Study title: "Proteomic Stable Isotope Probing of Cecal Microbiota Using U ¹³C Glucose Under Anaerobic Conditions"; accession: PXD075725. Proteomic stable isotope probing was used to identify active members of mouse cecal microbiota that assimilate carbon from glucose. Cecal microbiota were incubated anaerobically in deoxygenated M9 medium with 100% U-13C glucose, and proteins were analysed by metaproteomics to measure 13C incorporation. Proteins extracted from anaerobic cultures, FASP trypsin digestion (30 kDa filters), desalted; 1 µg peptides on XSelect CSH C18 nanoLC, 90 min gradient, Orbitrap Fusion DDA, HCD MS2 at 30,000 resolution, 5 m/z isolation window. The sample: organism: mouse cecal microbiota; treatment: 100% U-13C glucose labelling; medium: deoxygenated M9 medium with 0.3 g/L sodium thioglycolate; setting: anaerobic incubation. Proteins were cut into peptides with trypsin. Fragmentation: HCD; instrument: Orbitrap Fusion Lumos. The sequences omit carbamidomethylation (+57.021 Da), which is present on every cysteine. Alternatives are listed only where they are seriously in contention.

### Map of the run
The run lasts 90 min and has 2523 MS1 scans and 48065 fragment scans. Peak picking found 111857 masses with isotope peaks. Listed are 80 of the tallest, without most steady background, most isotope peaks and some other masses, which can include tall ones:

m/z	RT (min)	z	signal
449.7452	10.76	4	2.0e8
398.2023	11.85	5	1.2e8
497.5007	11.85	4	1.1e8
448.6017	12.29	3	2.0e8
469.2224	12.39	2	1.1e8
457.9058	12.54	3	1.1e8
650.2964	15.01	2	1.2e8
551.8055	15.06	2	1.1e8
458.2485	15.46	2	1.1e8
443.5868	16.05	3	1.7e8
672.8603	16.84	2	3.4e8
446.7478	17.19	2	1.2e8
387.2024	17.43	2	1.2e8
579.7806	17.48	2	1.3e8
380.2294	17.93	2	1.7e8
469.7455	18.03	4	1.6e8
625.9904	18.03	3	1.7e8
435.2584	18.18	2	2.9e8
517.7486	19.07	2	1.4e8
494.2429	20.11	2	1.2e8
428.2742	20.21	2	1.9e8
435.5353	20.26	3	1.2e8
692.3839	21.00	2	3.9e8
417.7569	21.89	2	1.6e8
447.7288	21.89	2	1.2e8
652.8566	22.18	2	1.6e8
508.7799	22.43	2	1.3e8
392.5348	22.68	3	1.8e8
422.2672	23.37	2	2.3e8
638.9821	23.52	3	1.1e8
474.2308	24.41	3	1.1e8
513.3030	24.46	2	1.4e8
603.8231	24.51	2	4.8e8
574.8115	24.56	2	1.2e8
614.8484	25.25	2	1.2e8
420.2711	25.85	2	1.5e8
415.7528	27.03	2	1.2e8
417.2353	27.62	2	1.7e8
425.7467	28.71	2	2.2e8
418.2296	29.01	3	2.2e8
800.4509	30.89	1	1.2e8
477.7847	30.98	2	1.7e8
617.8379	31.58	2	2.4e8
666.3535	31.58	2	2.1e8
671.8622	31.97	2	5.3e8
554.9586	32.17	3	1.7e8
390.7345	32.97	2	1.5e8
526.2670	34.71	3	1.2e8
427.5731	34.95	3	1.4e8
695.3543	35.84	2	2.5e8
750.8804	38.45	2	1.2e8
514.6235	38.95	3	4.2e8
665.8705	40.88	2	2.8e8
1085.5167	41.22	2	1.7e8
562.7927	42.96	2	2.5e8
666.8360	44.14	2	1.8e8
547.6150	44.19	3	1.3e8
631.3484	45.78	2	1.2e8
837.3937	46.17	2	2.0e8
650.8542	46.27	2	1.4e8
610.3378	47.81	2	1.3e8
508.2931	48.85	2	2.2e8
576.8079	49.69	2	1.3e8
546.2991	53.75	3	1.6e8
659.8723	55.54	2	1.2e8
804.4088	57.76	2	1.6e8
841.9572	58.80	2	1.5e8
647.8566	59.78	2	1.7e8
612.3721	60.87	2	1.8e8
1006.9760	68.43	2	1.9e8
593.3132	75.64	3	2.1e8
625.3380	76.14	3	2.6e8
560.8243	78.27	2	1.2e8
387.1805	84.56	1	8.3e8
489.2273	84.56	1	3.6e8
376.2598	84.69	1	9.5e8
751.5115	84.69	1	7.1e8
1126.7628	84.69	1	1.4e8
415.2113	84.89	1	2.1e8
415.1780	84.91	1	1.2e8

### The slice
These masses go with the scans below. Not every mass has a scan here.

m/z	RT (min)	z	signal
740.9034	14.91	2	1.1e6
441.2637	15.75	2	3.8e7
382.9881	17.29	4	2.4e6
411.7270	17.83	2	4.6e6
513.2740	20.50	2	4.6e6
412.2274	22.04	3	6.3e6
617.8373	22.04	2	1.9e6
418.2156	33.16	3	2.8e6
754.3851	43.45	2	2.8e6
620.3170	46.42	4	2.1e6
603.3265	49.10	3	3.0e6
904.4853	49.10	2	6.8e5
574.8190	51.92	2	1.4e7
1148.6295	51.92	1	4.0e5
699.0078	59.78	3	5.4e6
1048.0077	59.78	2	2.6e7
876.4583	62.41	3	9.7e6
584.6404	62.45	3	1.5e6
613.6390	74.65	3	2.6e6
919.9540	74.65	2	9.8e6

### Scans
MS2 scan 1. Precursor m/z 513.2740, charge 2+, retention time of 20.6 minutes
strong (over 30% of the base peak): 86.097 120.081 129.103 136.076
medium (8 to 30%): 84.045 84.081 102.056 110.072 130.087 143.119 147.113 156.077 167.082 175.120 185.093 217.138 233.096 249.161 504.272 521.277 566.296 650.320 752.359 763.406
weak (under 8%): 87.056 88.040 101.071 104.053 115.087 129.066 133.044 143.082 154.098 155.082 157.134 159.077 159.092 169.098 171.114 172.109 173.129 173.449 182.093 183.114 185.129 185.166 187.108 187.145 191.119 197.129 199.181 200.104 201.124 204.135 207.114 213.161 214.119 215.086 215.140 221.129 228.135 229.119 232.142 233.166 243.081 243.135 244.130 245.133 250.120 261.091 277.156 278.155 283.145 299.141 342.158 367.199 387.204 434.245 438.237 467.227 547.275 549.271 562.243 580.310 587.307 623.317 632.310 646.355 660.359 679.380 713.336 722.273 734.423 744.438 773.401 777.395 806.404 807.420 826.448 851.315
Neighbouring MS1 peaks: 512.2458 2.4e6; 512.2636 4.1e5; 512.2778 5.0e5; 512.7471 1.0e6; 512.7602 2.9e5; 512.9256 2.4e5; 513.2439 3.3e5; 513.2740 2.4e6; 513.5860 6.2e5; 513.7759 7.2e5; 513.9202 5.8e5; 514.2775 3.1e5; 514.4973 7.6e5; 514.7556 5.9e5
Matches:
  QAFIQAGYK [confident, 99%]
Matched peaks:
147.11: y1
367.20: y3
438.24: y4
566.30: y5
679.38: y6
826.45: y7
200.10: b2
129.10: y1-H2O
130.09: y1-NH3
549.27: y5-NH3
182.09: b2-H2O
101.07: a1
172.11: a2
504.27: p-H2O++
84.05: immonium Q-NH3
84.08: immonium K-NH3
86.10: immonium L/I
120.08: immonium F
136.08: immonium Y

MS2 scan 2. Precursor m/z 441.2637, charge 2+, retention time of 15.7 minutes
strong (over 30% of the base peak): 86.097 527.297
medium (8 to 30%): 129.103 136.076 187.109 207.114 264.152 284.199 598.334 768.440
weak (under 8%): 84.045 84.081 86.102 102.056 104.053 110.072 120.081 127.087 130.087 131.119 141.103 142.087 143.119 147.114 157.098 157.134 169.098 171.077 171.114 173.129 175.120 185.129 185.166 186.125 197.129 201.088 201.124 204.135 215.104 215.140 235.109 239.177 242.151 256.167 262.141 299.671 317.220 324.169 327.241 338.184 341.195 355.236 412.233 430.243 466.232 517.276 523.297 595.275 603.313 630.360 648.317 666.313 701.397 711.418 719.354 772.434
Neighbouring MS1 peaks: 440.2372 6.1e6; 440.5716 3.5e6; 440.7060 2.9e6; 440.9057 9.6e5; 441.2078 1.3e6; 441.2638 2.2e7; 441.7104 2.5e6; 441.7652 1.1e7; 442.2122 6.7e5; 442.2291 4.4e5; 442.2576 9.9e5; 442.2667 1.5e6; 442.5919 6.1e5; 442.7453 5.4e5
Matches:
  LGIAPSRPA [confident, 99%]
Matched peaks:
187.11: y2
430.24: y4
527.30: y5
264.15: y5++
598.33: y6
299.67: y6++
711.42: y7
768.44: y8
171.11: b2
284.20: b3
355.24: b4
169.10: y2-H2O
412.23: y4-H2O
207.11: y4-NH3++
143.12: a2
327.24: a4
157.13: IA-CO internal
185.13: IA internal
242.15: GIA internal
341.20: PSR internal
86.10: immonium L/I

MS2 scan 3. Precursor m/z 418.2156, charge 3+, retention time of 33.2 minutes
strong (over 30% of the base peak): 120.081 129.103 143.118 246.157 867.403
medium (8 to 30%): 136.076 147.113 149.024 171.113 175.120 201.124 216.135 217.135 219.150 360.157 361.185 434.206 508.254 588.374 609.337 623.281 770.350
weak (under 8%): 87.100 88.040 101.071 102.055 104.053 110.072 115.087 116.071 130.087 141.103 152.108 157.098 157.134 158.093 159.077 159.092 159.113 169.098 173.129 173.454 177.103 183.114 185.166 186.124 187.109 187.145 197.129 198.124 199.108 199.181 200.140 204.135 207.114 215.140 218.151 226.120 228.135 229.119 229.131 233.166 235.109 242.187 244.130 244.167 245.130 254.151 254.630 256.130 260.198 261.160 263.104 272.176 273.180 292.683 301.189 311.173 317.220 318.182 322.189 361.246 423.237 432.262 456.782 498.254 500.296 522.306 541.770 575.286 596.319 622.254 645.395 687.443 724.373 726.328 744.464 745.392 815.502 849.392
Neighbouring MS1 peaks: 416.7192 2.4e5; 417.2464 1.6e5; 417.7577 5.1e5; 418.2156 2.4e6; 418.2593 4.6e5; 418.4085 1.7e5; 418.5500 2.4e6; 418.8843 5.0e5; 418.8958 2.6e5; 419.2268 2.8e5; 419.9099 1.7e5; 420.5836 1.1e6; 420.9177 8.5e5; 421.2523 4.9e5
Matches:
  GLSKPFDFDAR [confident, 99%]
Matched peaks:
175.12: y1
246.16: y2
361.19: y3
508.25: y4
254.63: y4++
623.28: y5
770.35: y6
867.40: y7
434.21: y7++
498.25: y8++
541.77: y9++
171.11: b2
745.39: b7
158.09: y1-NH3
229.13: y2-NH3
849.39: y7-H2O
143.12: a2
173.13: LS-CO internal
183.11: LS-H2O internal
198.12: SK-H2O internal
201.12: LS internal
216.14: SK internal
217.14: PF-CO internal
235.11: FD-CO internal
245.13: PF internal
263.10: FD internal
360.16: PFD internal
622.25: PFDFD internal
88.04: immonium D
120.08: immonium F

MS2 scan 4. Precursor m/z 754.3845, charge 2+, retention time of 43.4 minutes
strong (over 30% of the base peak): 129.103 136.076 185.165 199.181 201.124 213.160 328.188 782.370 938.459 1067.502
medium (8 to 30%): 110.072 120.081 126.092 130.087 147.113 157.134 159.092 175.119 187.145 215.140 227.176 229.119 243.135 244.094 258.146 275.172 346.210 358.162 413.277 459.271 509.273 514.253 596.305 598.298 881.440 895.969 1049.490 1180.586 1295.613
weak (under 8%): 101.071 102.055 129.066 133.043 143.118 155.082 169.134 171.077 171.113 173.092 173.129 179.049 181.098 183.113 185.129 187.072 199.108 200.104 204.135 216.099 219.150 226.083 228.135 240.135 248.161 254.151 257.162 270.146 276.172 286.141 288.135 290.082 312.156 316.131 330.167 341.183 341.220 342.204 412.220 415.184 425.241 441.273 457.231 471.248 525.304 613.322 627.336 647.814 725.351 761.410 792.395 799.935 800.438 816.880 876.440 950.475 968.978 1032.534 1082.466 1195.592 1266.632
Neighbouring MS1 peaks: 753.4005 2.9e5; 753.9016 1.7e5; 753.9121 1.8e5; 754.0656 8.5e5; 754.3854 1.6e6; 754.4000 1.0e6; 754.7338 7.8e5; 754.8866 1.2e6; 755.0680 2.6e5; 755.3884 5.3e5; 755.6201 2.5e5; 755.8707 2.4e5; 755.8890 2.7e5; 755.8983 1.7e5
Matches:
  VIDIEGVGESYAQK [confident, 99%]
Matched peaks:
147.11: y1
275.17: y2
346.21: y3
509.27: y4
596.31: y5
725.35: y6
782.37: y7
881.44: y8
938.46: y9
1067.50: y10
1180.59: y11
1295.61: y12
213.16: b2
328.19: b3
441.27: b4
627.34: b6
129.10: y1-H2O
130.09: y1-NH3
257.16: y2-H2O
258.15: y2-NH3
1049.49: y10-H2O
185.17: a2
413.28: a4
187.07: EG internal
200.10: AQ internal
201.12: ID-CO internal
215.14: IE-CO internal
229.12: ID internal
243.14: IE internal
286.14: EGV internal
342.20: IDI internal
358.16: DIE internal
415.18: DIEG internal
471.25: IDIE internal
101.07: immonium Q
102.06: immonium E
136.08: immonium Y

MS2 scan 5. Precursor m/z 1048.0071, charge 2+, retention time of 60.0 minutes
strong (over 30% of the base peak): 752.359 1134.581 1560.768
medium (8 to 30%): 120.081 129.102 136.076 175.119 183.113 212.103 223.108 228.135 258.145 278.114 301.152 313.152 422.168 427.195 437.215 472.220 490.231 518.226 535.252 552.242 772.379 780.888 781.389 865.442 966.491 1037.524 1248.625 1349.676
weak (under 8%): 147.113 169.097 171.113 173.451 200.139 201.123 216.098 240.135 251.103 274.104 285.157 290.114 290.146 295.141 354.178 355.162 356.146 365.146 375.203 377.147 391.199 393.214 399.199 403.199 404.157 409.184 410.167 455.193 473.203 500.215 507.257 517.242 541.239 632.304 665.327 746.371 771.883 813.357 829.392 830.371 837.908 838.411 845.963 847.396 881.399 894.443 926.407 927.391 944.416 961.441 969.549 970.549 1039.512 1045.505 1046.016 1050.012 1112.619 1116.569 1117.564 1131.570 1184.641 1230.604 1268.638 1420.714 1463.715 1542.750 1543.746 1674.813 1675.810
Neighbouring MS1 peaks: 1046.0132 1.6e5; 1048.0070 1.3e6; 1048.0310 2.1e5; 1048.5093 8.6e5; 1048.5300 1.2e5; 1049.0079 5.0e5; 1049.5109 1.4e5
Matches:
  IGSYNPNTNPATISLDFDR [confident, 99%]
Matched peaks:
175.12: y1
290.15: y2
437.22: y3
552.24: y4
665.33: y5
752.36: y6
865.44: y7
966.49: y8
1037.52: y9
1134.58: y10
1248.63: y11
1349.68: y12
1463.72: y13
1560.77: y14
780.89: y14++
1674.81: y15
837.91: y15++
171.11: b2
258.15: b3
535.25: b5
632.30: b6
847.40: b8
961.44: b9
1116.57: y10-H2O
1117.56: y10-NH3
1230.60: y11-H2O
1542.75: y14-H2O
771.88: y14-H2O++
772.38: y14-NH3++
240.14: b3-H2O
403.20: b4-H2O
517.24: b5-H2O
518.23: b5-NH3
829.39: b8-H2O
830.37: b8-NH3
944.42: b9-NH3
507.26: a5
169.10: PA internal
183.11: IS-H2O internal
201.12: IS internal
212.10: NP internal
216.10: NT internal
223.11: SY-CO internal
251.10: SY internal
278.11: YN internal
295.14: PNT-H2O internal
313.15: PNT internal
365.15: SYN internal
422.17: GSYN internal
427.20: NPNT internal
120.08: immonium F
136.08: immonium Y
781.39: y14++ isotope
838.41: y15++ isotope
1543.75: y14-H2O isotope
1675.81: y15 isotope

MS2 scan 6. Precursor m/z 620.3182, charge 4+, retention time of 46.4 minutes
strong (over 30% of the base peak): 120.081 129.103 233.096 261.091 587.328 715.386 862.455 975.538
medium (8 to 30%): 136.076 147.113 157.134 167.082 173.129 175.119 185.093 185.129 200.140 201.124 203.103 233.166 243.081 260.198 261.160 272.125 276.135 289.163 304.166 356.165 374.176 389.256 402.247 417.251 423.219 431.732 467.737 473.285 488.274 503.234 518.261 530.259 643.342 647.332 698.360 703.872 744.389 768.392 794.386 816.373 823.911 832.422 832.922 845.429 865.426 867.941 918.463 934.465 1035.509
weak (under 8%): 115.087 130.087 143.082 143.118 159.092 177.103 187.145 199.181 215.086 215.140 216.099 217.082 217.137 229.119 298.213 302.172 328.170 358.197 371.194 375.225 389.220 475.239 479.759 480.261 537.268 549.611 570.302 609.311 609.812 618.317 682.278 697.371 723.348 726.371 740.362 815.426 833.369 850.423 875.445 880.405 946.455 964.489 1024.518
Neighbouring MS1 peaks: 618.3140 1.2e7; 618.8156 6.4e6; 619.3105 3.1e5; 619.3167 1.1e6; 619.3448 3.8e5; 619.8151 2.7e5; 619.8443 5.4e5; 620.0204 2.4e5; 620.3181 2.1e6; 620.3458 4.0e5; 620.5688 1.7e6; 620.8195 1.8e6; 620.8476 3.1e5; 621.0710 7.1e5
Matches:
  AKDTNLTAQEIYDKEFHVDLK [confident, 99%]
Matched peaks:
147.11: y1
260.20: y2
375.23: y3
647.33: y10++
703.87: y11++
768.39: y12++
832.42: y13++
867.94: y14++
918.46: y15++
200.14: b2
530.26: b5
643.34: b6
744.39: b7
815.43: b8
934.47: b16++
740.36: b19+++
129.10: y1-H2O
130.09: y1-NH3
358.20: y3-NH3
823.91: y13-NH3++
723.35: b13-H2O++
371.19: QEI internal
120.08: immonium F
136.08: immonium Y
832.92: y13++ isotope

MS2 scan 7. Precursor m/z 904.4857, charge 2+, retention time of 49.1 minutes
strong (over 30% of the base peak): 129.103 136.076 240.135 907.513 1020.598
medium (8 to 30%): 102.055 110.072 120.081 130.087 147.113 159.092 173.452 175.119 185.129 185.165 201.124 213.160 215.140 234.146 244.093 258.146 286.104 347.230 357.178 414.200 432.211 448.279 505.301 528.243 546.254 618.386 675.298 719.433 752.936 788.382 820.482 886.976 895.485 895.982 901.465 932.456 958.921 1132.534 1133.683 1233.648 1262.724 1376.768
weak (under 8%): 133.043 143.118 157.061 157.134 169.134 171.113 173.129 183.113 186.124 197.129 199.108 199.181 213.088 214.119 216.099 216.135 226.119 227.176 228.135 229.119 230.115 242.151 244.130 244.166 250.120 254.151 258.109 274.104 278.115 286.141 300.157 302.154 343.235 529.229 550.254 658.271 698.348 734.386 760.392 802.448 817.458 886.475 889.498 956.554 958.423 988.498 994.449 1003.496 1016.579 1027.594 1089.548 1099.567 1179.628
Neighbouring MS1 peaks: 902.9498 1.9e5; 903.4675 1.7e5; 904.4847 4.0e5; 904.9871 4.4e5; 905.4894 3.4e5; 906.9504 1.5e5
Matches:
  SSEKNELLSTTLGTLSK [confident, 99%]
Matched peaks:
147.11: y1
234.15: y2
347.23: y3
448.28: y4
505.30: y5
618.39: y6
719.43: y7
820.48: y8
907.51: y9
1020.60: y10
1133.68: y11
1262.72: y12
1376.77: y13
752.94: y14++
817.46: y15++
432.21: b4
546.25: b5
675.30: b6
788.38: b7
901.47: b8
988.50: b9
1089.55: b10
129.10: y1-H2O
130.09: y1-NH3
216.14: y2-H2O
889.50: y9-H2O
157.06: b2-H2O
286.10: b3-H2O
414.20: b4-H2O
528.24: b5-H2O
529.23: b5-NH3
658.27: b6-NH3
760.39: a7
895.49: p-H2O++
895.98: p-NH3++
143.12: LG-CO internal
171.11: LG internal
173.13: LS-CO internal
183.11: LS-H2O internal
197.13: TL-H2O internal
199.18: LL-CO internal
201.12: LS internal
215.14: TL internal
216.10: NE-CO internal
227.18: LL internal
240.14: EK-H2O internal
244.09: NE internal
258.15: EK internal
357.18: NEL internal
102.06: immonium E

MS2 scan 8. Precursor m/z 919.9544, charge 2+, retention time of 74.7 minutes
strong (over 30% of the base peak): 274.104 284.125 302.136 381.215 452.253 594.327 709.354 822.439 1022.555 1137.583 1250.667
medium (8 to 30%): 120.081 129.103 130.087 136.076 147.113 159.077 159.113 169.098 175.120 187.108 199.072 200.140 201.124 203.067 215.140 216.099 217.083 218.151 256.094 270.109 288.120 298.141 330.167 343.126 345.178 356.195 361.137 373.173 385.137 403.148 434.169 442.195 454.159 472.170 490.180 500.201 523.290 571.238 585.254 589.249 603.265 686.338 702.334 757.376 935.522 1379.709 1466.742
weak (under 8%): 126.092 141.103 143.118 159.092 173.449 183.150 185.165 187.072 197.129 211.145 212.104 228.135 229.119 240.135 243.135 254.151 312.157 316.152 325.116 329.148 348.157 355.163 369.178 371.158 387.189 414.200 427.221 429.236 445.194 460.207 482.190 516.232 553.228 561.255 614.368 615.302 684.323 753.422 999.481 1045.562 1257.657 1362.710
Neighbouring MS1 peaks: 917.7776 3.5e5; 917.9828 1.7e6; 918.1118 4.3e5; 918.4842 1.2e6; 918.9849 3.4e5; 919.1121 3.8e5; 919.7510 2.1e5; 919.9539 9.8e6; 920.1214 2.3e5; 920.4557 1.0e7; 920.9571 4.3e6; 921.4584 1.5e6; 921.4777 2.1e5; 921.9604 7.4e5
Matches:
  VSDASEIDSLLDAAAYAK [confident, 99%]
Matched peaks:
147.11: y1
218.15: y2
381.22: y3
452.25: y4
523.29: y5
594.33: y6
709.35: y7
822.44: y8
935.52: y9
1022.56: y10
1137.58: y11
1250.67: y12
1379.71: y13
1466.74: y14
187.11: b2
302.14: b3
373.17: b4
460.21: b5
589.25: b6
702.33: b7
129.10: y1-H2O
130.09: y1-NH3
200.14: y2-H2O
201.12: y2-NH3
169.10: b2-H2O
284.13: b3-H2O
355.16: b4-H2O
442.20: b5-H2O
571.24: b6-H2O
684.32: b7-H2O
159.11: a2
345.18: a4
561.26: a6
159.08: AS internal
187.07: DA internal
199.07: SE-H2O internal
203.07: SD internal
215.14: EI-CO internal
217.08: SE internal
229.12: ID internal
243.14: EI internal
256.09: SDA-H2O internal
270.11: ASE-H2O internal
274.10: SDA internal
288.12: ASE internal
298.14: IDS-H2O internal
312.16: SEI-H2O internal
316.15: IDS internal
329.15: DAAA internal
330.17: SEI internal
361.14: SDAS internal
403.15: DASE internal
429.24: IDSL internal
445.19: SEID internal
136.08: immonium Y

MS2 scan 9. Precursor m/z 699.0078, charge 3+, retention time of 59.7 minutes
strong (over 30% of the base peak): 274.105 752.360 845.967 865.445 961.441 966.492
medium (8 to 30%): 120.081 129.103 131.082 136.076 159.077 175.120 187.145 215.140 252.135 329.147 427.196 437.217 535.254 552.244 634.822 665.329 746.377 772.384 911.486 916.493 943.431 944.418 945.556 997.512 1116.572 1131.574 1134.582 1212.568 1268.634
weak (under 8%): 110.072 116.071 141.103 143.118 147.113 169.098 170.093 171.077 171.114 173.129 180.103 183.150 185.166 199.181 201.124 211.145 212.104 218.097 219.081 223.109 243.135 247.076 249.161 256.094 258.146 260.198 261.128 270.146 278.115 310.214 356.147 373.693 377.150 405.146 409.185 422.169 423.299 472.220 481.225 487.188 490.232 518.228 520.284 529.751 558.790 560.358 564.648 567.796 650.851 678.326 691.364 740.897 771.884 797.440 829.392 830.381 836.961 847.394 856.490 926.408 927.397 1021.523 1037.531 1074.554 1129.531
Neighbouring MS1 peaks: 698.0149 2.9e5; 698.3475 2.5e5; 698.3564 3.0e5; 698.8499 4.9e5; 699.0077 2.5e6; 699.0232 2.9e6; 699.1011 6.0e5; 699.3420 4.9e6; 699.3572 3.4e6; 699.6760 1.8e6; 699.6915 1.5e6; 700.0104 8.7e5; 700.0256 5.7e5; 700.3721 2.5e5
Same neutral mass as scan 5, at another charge and at about the same time. Recurring here: scan 5's y3, y4, y5, y6, y7, y8, y9 and y10.
Matches:
  IGSYNPNTNPATISLDFDR [confident, 99%]
Matched peaks:
175.12: y1
437.22: y3
552.24: y4
665.33: y5
752.36: y6
865.45: y7
966.49: y8
1037.53: y9
1134.58: y10
567.80: y10++
171.11: b2
258.15: b3
535.25: b5
847.39: b8
961.44: b9
1129.53: b11
1116.57: y10-H2O
558.79: y10-H2O++
771.88: y14-H2O++
518.23: b5-NH3
829.39: b8-H2O
943.43: b9-H2O
944.42: b9-NH3
1212.57: b12-H2O
143.12: a2
141.10: PA-CO internal
169.10: PA internal
173.13: IS-CO internal
187.15: TI-CO internal
201.12: IS internal
212.10: NP internal
215.14: TI internal
252.14: PAT-H2O internal
270.15: PAT internal
278.12: YN internal
422.17: GSYN internal
427.20: NPNT internal
120.08: immonium F
136.08: immonium Y
772.38: y14-H2O++ isotope

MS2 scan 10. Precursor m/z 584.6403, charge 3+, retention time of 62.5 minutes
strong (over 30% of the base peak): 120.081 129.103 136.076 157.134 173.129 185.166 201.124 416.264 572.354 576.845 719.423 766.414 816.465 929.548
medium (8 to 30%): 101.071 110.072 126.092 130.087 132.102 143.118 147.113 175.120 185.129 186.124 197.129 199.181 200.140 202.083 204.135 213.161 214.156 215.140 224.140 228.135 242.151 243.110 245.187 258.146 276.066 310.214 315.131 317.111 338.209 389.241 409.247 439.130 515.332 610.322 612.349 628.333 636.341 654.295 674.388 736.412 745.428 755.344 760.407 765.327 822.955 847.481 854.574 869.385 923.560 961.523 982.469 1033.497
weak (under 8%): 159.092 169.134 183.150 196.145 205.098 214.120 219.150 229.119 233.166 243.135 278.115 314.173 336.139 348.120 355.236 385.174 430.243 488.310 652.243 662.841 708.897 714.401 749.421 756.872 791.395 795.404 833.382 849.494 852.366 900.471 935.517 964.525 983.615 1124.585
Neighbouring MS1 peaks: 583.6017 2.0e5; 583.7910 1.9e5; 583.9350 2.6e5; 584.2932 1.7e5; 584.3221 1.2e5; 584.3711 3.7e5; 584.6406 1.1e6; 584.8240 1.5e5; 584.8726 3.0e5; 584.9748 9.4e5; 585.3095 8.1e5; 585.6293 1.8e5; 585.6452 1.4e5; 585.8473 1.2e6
Matches:
  TVGEQLYNQFGVGLAR [confident, 99%]
Matched peaks:
175.12: y1
416.26: y4
515.33: y5
572.35: y6
719.42: y7
847.48: y8
961.52: y9
1124.59: y10
201.12: b2
258.15: b3
628.33: b6
791.40: b7
1033.50: b9
610.32: b6-H2O
173.13: a2
214.12: GVG internal
242.15: GLA internal
315.13: GEQ internal
101.07: immonium Q
120.08: immonium F
136.08: immonium Y

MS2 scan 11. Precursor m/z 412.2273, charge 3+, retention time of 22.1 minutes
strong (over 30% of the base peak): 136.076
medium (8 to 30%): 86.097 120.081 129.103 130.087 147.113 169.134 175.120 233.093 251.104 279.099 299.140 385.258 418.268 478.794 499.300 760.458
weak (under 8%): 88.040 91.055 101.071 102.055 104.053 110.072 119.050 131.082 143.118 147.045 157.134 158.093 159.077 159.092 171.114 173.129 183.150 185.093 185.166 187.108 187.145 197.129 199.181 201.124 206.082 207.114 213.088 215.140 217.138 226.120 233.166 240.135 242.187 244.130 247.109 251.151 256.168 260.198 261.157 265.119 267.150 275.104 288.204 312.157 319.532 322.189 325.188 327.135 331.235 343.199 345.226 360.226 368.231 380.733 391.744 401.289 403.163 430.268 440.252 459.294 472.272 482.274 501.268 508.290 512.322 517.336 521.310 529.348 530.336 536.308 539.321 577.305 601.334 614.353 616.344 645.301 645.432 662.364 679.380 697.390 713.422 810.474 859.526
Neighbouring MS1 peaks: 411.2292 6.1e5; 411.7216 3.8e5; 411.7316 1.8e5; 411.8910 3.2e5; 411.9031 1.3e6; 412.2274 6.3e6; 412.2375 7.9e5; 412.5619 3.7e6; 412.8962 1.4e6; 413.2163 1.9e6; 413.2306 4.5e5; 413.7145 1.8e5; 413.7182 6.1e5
Matches:
  YDPVDKVSAIK [confident, 99%]
Matched peaks:
147.11: y1
260.20: y2
331.24: y3
418.27: y4
517.34: y5
645.43: y6
760.46: y7
380.73: y7++
859.53: y8
430.27: y8++
478.79: y9++
319.53: y9+++
536.31: y10++
279.10: b2
129.10: y1-H2O
130.09: y1-NH3
242.19: y2-H2O
201.12: y4-NH3++
251.10: a2
131.08: SA-CO internal
159.08: SA internal
169.13: PV-CO internal
185.09: DP-CO internal
187.11: VS internal
197.13: PV internal
213.09: DP internal
244.13: DK internal
312.16: DPV internal
343.20: VDK internal
440.25: PVDK internal
539.32: PVDKV internal
86.10: immonium L/I
88.04: immonium D
136.08: immonium Y

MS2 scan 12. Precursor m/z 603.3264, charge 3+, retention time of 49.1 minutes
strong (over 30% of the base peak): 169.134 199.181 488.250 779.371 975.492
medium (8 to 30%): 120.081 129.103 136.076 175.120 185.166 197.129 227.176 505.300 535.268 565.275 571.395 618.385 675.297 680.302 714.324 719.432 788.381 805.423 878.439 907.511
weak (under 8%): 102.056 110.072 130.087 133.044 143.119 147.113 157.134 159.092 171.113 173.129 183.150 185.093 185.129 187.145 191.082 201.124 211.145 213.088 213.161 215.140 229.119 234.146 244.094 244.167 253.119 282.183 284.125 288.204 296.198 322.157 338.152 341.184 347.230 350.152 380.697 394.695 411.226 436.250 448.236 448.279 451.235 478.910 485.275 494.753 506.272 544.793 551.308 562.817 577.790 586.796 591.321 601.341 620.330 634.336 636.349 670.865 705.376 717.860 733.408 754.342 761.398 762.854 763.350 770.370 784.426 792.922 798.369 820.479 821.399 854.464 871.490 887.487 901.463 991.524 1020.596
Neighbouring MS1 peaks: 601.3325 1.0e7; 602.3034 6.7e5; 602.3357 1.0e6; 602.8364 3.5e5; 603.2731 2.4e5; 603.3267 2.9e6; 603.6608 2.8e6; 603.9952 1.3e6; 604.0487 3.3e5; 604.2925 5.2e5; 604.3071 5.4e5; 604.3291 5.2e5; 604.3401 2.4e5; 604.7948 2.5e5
The same neutral mass as scan 7, at another charge and at about the same time. The peaks in common include scan 7's y3, y4, y5, y6, y7, y8, y9 and y10.
Matches:
  SSEKNELLSTTLGTLSK [confident, 99%]
Matched peaks:
147.11: y1
234.15: y2
347.23: y3
448.28: y4
505.30: y5
618.39: y6
719.43: y7
820.48: y8
907.51: y9
1020.60: y10
675.30: b6
338.15: b6++
788.38: b7
394.70: b7++
901.46: b8
451.24: b8++
494.75: b9++
129.10: y1-H2O
130.09: y1-NH3
770.37: b7-H2O
586.80: b11-H2O++
102.06: immonium E

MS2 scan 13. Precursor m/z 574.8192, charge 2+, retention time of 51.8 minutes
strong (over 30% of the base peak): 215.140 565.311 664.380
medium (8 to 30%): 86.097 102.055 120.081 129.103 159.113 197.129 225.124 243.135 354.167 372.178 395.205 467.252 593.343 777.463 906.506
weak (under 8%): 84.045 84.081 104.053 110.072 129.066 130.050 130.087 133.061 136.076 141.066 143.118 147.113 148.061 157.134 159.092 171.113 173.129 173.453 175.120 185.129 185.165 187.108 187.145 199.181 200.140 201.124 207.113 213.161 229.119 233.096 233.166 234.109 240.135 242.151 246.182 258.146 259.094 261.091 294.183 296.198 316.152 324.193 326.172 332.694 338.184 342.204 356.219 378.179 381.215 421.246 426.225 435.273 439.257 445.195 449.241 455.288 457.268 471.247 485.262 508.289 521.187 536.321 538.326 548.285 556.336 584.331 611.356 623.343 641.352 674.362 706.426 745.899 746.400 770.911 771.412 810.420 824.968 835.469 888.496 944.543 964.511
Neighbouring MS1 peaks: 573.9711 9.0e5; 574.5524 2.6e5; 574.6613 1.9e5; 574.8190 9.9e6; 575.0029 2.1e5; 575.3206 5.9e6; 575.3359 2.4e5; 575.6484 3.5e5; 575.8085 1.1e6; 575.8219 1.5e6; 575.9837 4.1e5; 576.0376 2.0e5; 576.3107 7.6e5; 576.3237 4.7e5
Matches:
  ELELVGIGYR [confident, 99%]
Matched peaks:
175.12: y1
338.18: y2
395.21: y3
508.29: y4
565.31: y5
664.38: y6
332.69: y6++
777.46: y7
906.51: y8
243.14: b2
372.18: b3
485.26: b4
584.33: b5
641.35: b6
378.18: y3-NH3
548.29: y5-NH3
888.50: y8-H2O
225.12: b2-H2O
354.17: b3-H2O
467.25: b4-H2O
623.34: b6-H2O
102.06: a1
215.14: a2
457.27: a4
556.34: a5
143.12: GI-CO internal
171.11: GI internal
185.17: LV-CO internal
213.16: LV internal
324.19: ELV-H2O internal
342.20: ELV internal
356.22: LEL internal
455.29: LELV internal
84.05: immonium E-H2O
86.10: immonium L/I
136.08: immonium Y

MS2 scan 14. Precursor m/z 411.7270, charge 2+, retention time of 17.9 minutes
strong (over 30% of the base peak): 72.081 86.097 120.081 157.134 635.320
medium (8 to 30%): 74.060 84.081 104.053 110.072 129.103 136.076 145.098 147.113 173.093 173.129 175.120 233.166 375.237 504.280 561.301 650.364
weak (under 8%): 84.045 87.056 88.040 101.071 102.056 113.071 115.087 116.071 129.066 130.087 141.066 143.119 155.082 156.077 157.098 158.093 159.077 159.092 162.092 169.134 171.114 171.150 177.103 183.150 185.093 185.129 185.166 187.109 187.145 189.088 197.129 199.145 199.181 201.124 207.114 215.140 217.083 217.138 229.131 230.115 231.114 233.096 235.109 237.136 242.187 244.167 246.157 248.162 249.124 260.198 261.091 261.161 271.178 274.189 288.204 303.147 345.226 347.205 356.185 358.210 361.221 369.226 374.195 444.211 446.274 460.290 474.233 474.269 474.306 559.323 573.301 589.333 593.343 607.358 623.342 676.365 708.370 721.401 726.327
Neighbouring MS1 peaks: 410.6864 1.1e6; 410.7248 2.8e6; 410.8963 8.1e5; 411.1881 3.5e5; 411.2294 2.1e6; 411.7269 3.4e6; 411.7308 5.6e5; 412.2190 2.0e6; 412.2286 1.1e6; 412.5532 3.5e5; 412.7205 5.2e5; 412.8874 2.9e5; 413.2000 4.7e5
Matches:
  TAGFTGLR [confident, 99%]
Matched peaks:
175.12: y1
288.20: y2
345.23: y3
446.27: y4
593.34: y5
650.36: y6
721.40: y7
173.09: b2
230.12: b3
158.09: y1-NH3
271.18: y2-NH3
155.08: b2-H2O
74.06: a1
145.10: a2
86.10: immonium L/I
120.08: immonium F

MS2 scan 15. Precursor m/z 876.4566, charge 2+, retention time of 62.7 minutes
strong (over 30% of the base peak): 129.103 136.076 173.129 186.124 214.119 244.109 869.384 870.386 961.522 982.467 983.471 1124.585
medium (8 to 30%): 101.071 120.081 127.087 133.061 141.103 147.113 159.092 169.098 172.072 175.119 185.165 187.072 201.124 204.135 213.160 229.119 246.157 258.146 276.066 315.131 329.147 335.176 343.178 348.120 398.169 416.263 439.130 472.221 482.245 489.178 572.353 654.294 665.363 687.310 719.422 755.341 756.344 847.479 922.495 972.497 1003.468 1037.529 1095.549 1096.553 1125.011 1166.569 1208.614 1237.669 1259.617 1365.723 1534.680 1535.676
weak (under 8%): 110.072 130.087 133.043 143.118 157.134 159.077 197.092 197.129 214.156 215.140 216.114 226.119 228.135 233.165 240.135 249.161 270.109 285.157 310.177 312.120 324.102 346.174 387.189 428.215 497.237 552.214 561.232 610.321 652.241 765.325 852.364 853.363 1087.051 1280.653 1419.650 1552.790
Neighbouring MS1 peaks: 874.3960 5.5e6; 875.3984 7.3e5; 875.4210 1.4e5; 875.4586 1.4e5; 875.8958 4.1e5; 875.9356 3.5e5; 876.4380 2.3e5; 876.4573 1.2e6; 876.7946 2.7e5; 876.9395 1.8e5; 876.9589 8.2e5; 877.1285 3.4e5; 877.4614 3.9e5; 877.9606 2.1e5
Same neutral mass as scan 10, at another charge and at about the same time. Recurring here: that scan's b3, y1, y4, y6, y7, y8, y9 and y10.
Matches:
  TVGEQLYNQFGVGLAR [confident, 99%]
Matched peaks:
175.12: y1
246.16: y2
416.26: y4
572.35: y6
719.42: y7
847.48: y8
961.52: y9
1124.59: y10
1237.67: y11
1365.72: y12
201.12: b2
258.15: b3
387.19: b4
240.14: b3-H2O
497.24: b5-H2O
610.32: b6-H2O
173.13: a2
214.12: GVG internal
315.13: GEQ internal
428.22: GEQL internal
101.07: immonium Q
120.08: immonium F
136.08: immonium Y

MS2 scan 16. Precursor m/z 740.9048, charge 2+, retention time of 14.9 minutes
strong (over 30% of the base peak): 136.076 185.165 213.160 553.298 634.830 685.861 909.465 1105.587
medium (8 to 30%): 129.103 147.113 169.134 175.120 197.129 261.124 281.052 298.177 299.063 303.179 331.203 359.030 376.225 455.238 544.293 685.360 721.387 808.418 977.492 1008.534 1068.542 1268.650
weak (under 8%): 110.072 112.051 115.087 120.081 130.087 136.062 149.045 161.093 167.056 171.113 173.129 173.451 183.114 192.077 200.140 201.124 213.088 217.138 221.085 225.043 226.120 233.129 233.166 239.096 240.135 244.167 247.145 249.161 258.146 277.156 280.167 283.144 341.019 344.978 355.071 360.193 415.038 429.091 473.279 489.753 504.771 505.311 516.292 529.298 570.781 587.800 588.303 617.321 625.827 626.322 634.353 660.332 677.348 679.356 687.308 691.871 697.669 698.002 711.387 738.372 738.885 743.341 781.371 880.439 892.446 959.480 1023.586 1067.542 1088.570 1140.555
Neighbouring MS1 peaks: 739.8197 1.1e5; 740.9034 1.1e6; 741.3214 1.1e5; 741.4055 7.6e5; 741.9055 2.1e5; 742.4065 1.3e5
Matches:
  VLYPVTSSETTRK [confident, 99%]
Matched peaks:
147.11: y1
505.31: y4
634.35: y5
721.39: y6
808.42: y7
909.47: y8
455.24: y8++
1008.53: y9
504.77: y9++
1105.59: y10
553.30: y10++
1268.65: y11
634.83: y11++
213.16: b2
376.23: b3
473.28: b4
129.10: y1-H2O
130.09: y1-NH3
617.32: y5-NH3
892.45: y8-NH3
1088.57: y10-NH3
544.29: y10-H2O++
625.83: y11-H2O++
626.32: y11-NH3++
185.17: a2
169.13: PV-CO internal
173.13: VT-CO internal
183.11: VT-H2O internal
197.13: PV internal
201.12: VT internal
233.13: YP-CO internal
249.16: LY-CO internal
261.12: YP internal
277.16: LY internal
280.17: PVT-H2O internal
298.18: PVT internal
360.19: YPV internal
136.08: immonium Y

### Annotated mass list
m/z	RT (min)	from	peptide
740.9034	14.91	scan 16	VLYPVTSSETTRK
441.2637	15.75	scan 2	LGIAPSRPA
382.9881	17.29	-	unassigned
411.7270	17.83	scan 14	TAGFTGLR
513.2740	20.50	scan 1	QAFIQAGYK
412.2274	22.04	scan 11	YDPVDKVSAIK
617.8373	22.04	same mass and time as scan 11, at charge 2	YDPVDKVSAIK
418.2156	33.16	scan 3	GLSKPFDFDAR
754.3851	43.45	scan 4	VIDIEGVGESYAQK
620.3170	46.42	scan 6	AKDTNLTAQEIYDKEFHVDLK
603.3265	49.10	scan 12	SSEKNELLSTTLGTLSK
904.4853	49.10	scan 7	SSEKNELLSTTLGTLSK
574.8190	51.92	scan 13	ELELVGIGYR
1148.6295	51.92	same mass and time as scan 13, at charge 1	ELELVGIGYR
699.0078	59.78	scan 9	IGSYNPNTNPATISLDFDR
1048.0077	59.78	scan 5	IGSYNPNTNPATISLDFDR
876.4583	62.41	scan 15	TVGEQLYNQFGVGLAR
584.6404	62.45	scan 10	TVGEQLYNQFGVGLAR
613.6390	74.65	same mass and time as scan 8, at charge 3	VSDASEIDSLLDAAAYAK
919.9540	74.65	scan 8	VSDASEIDSLLDAAAYAK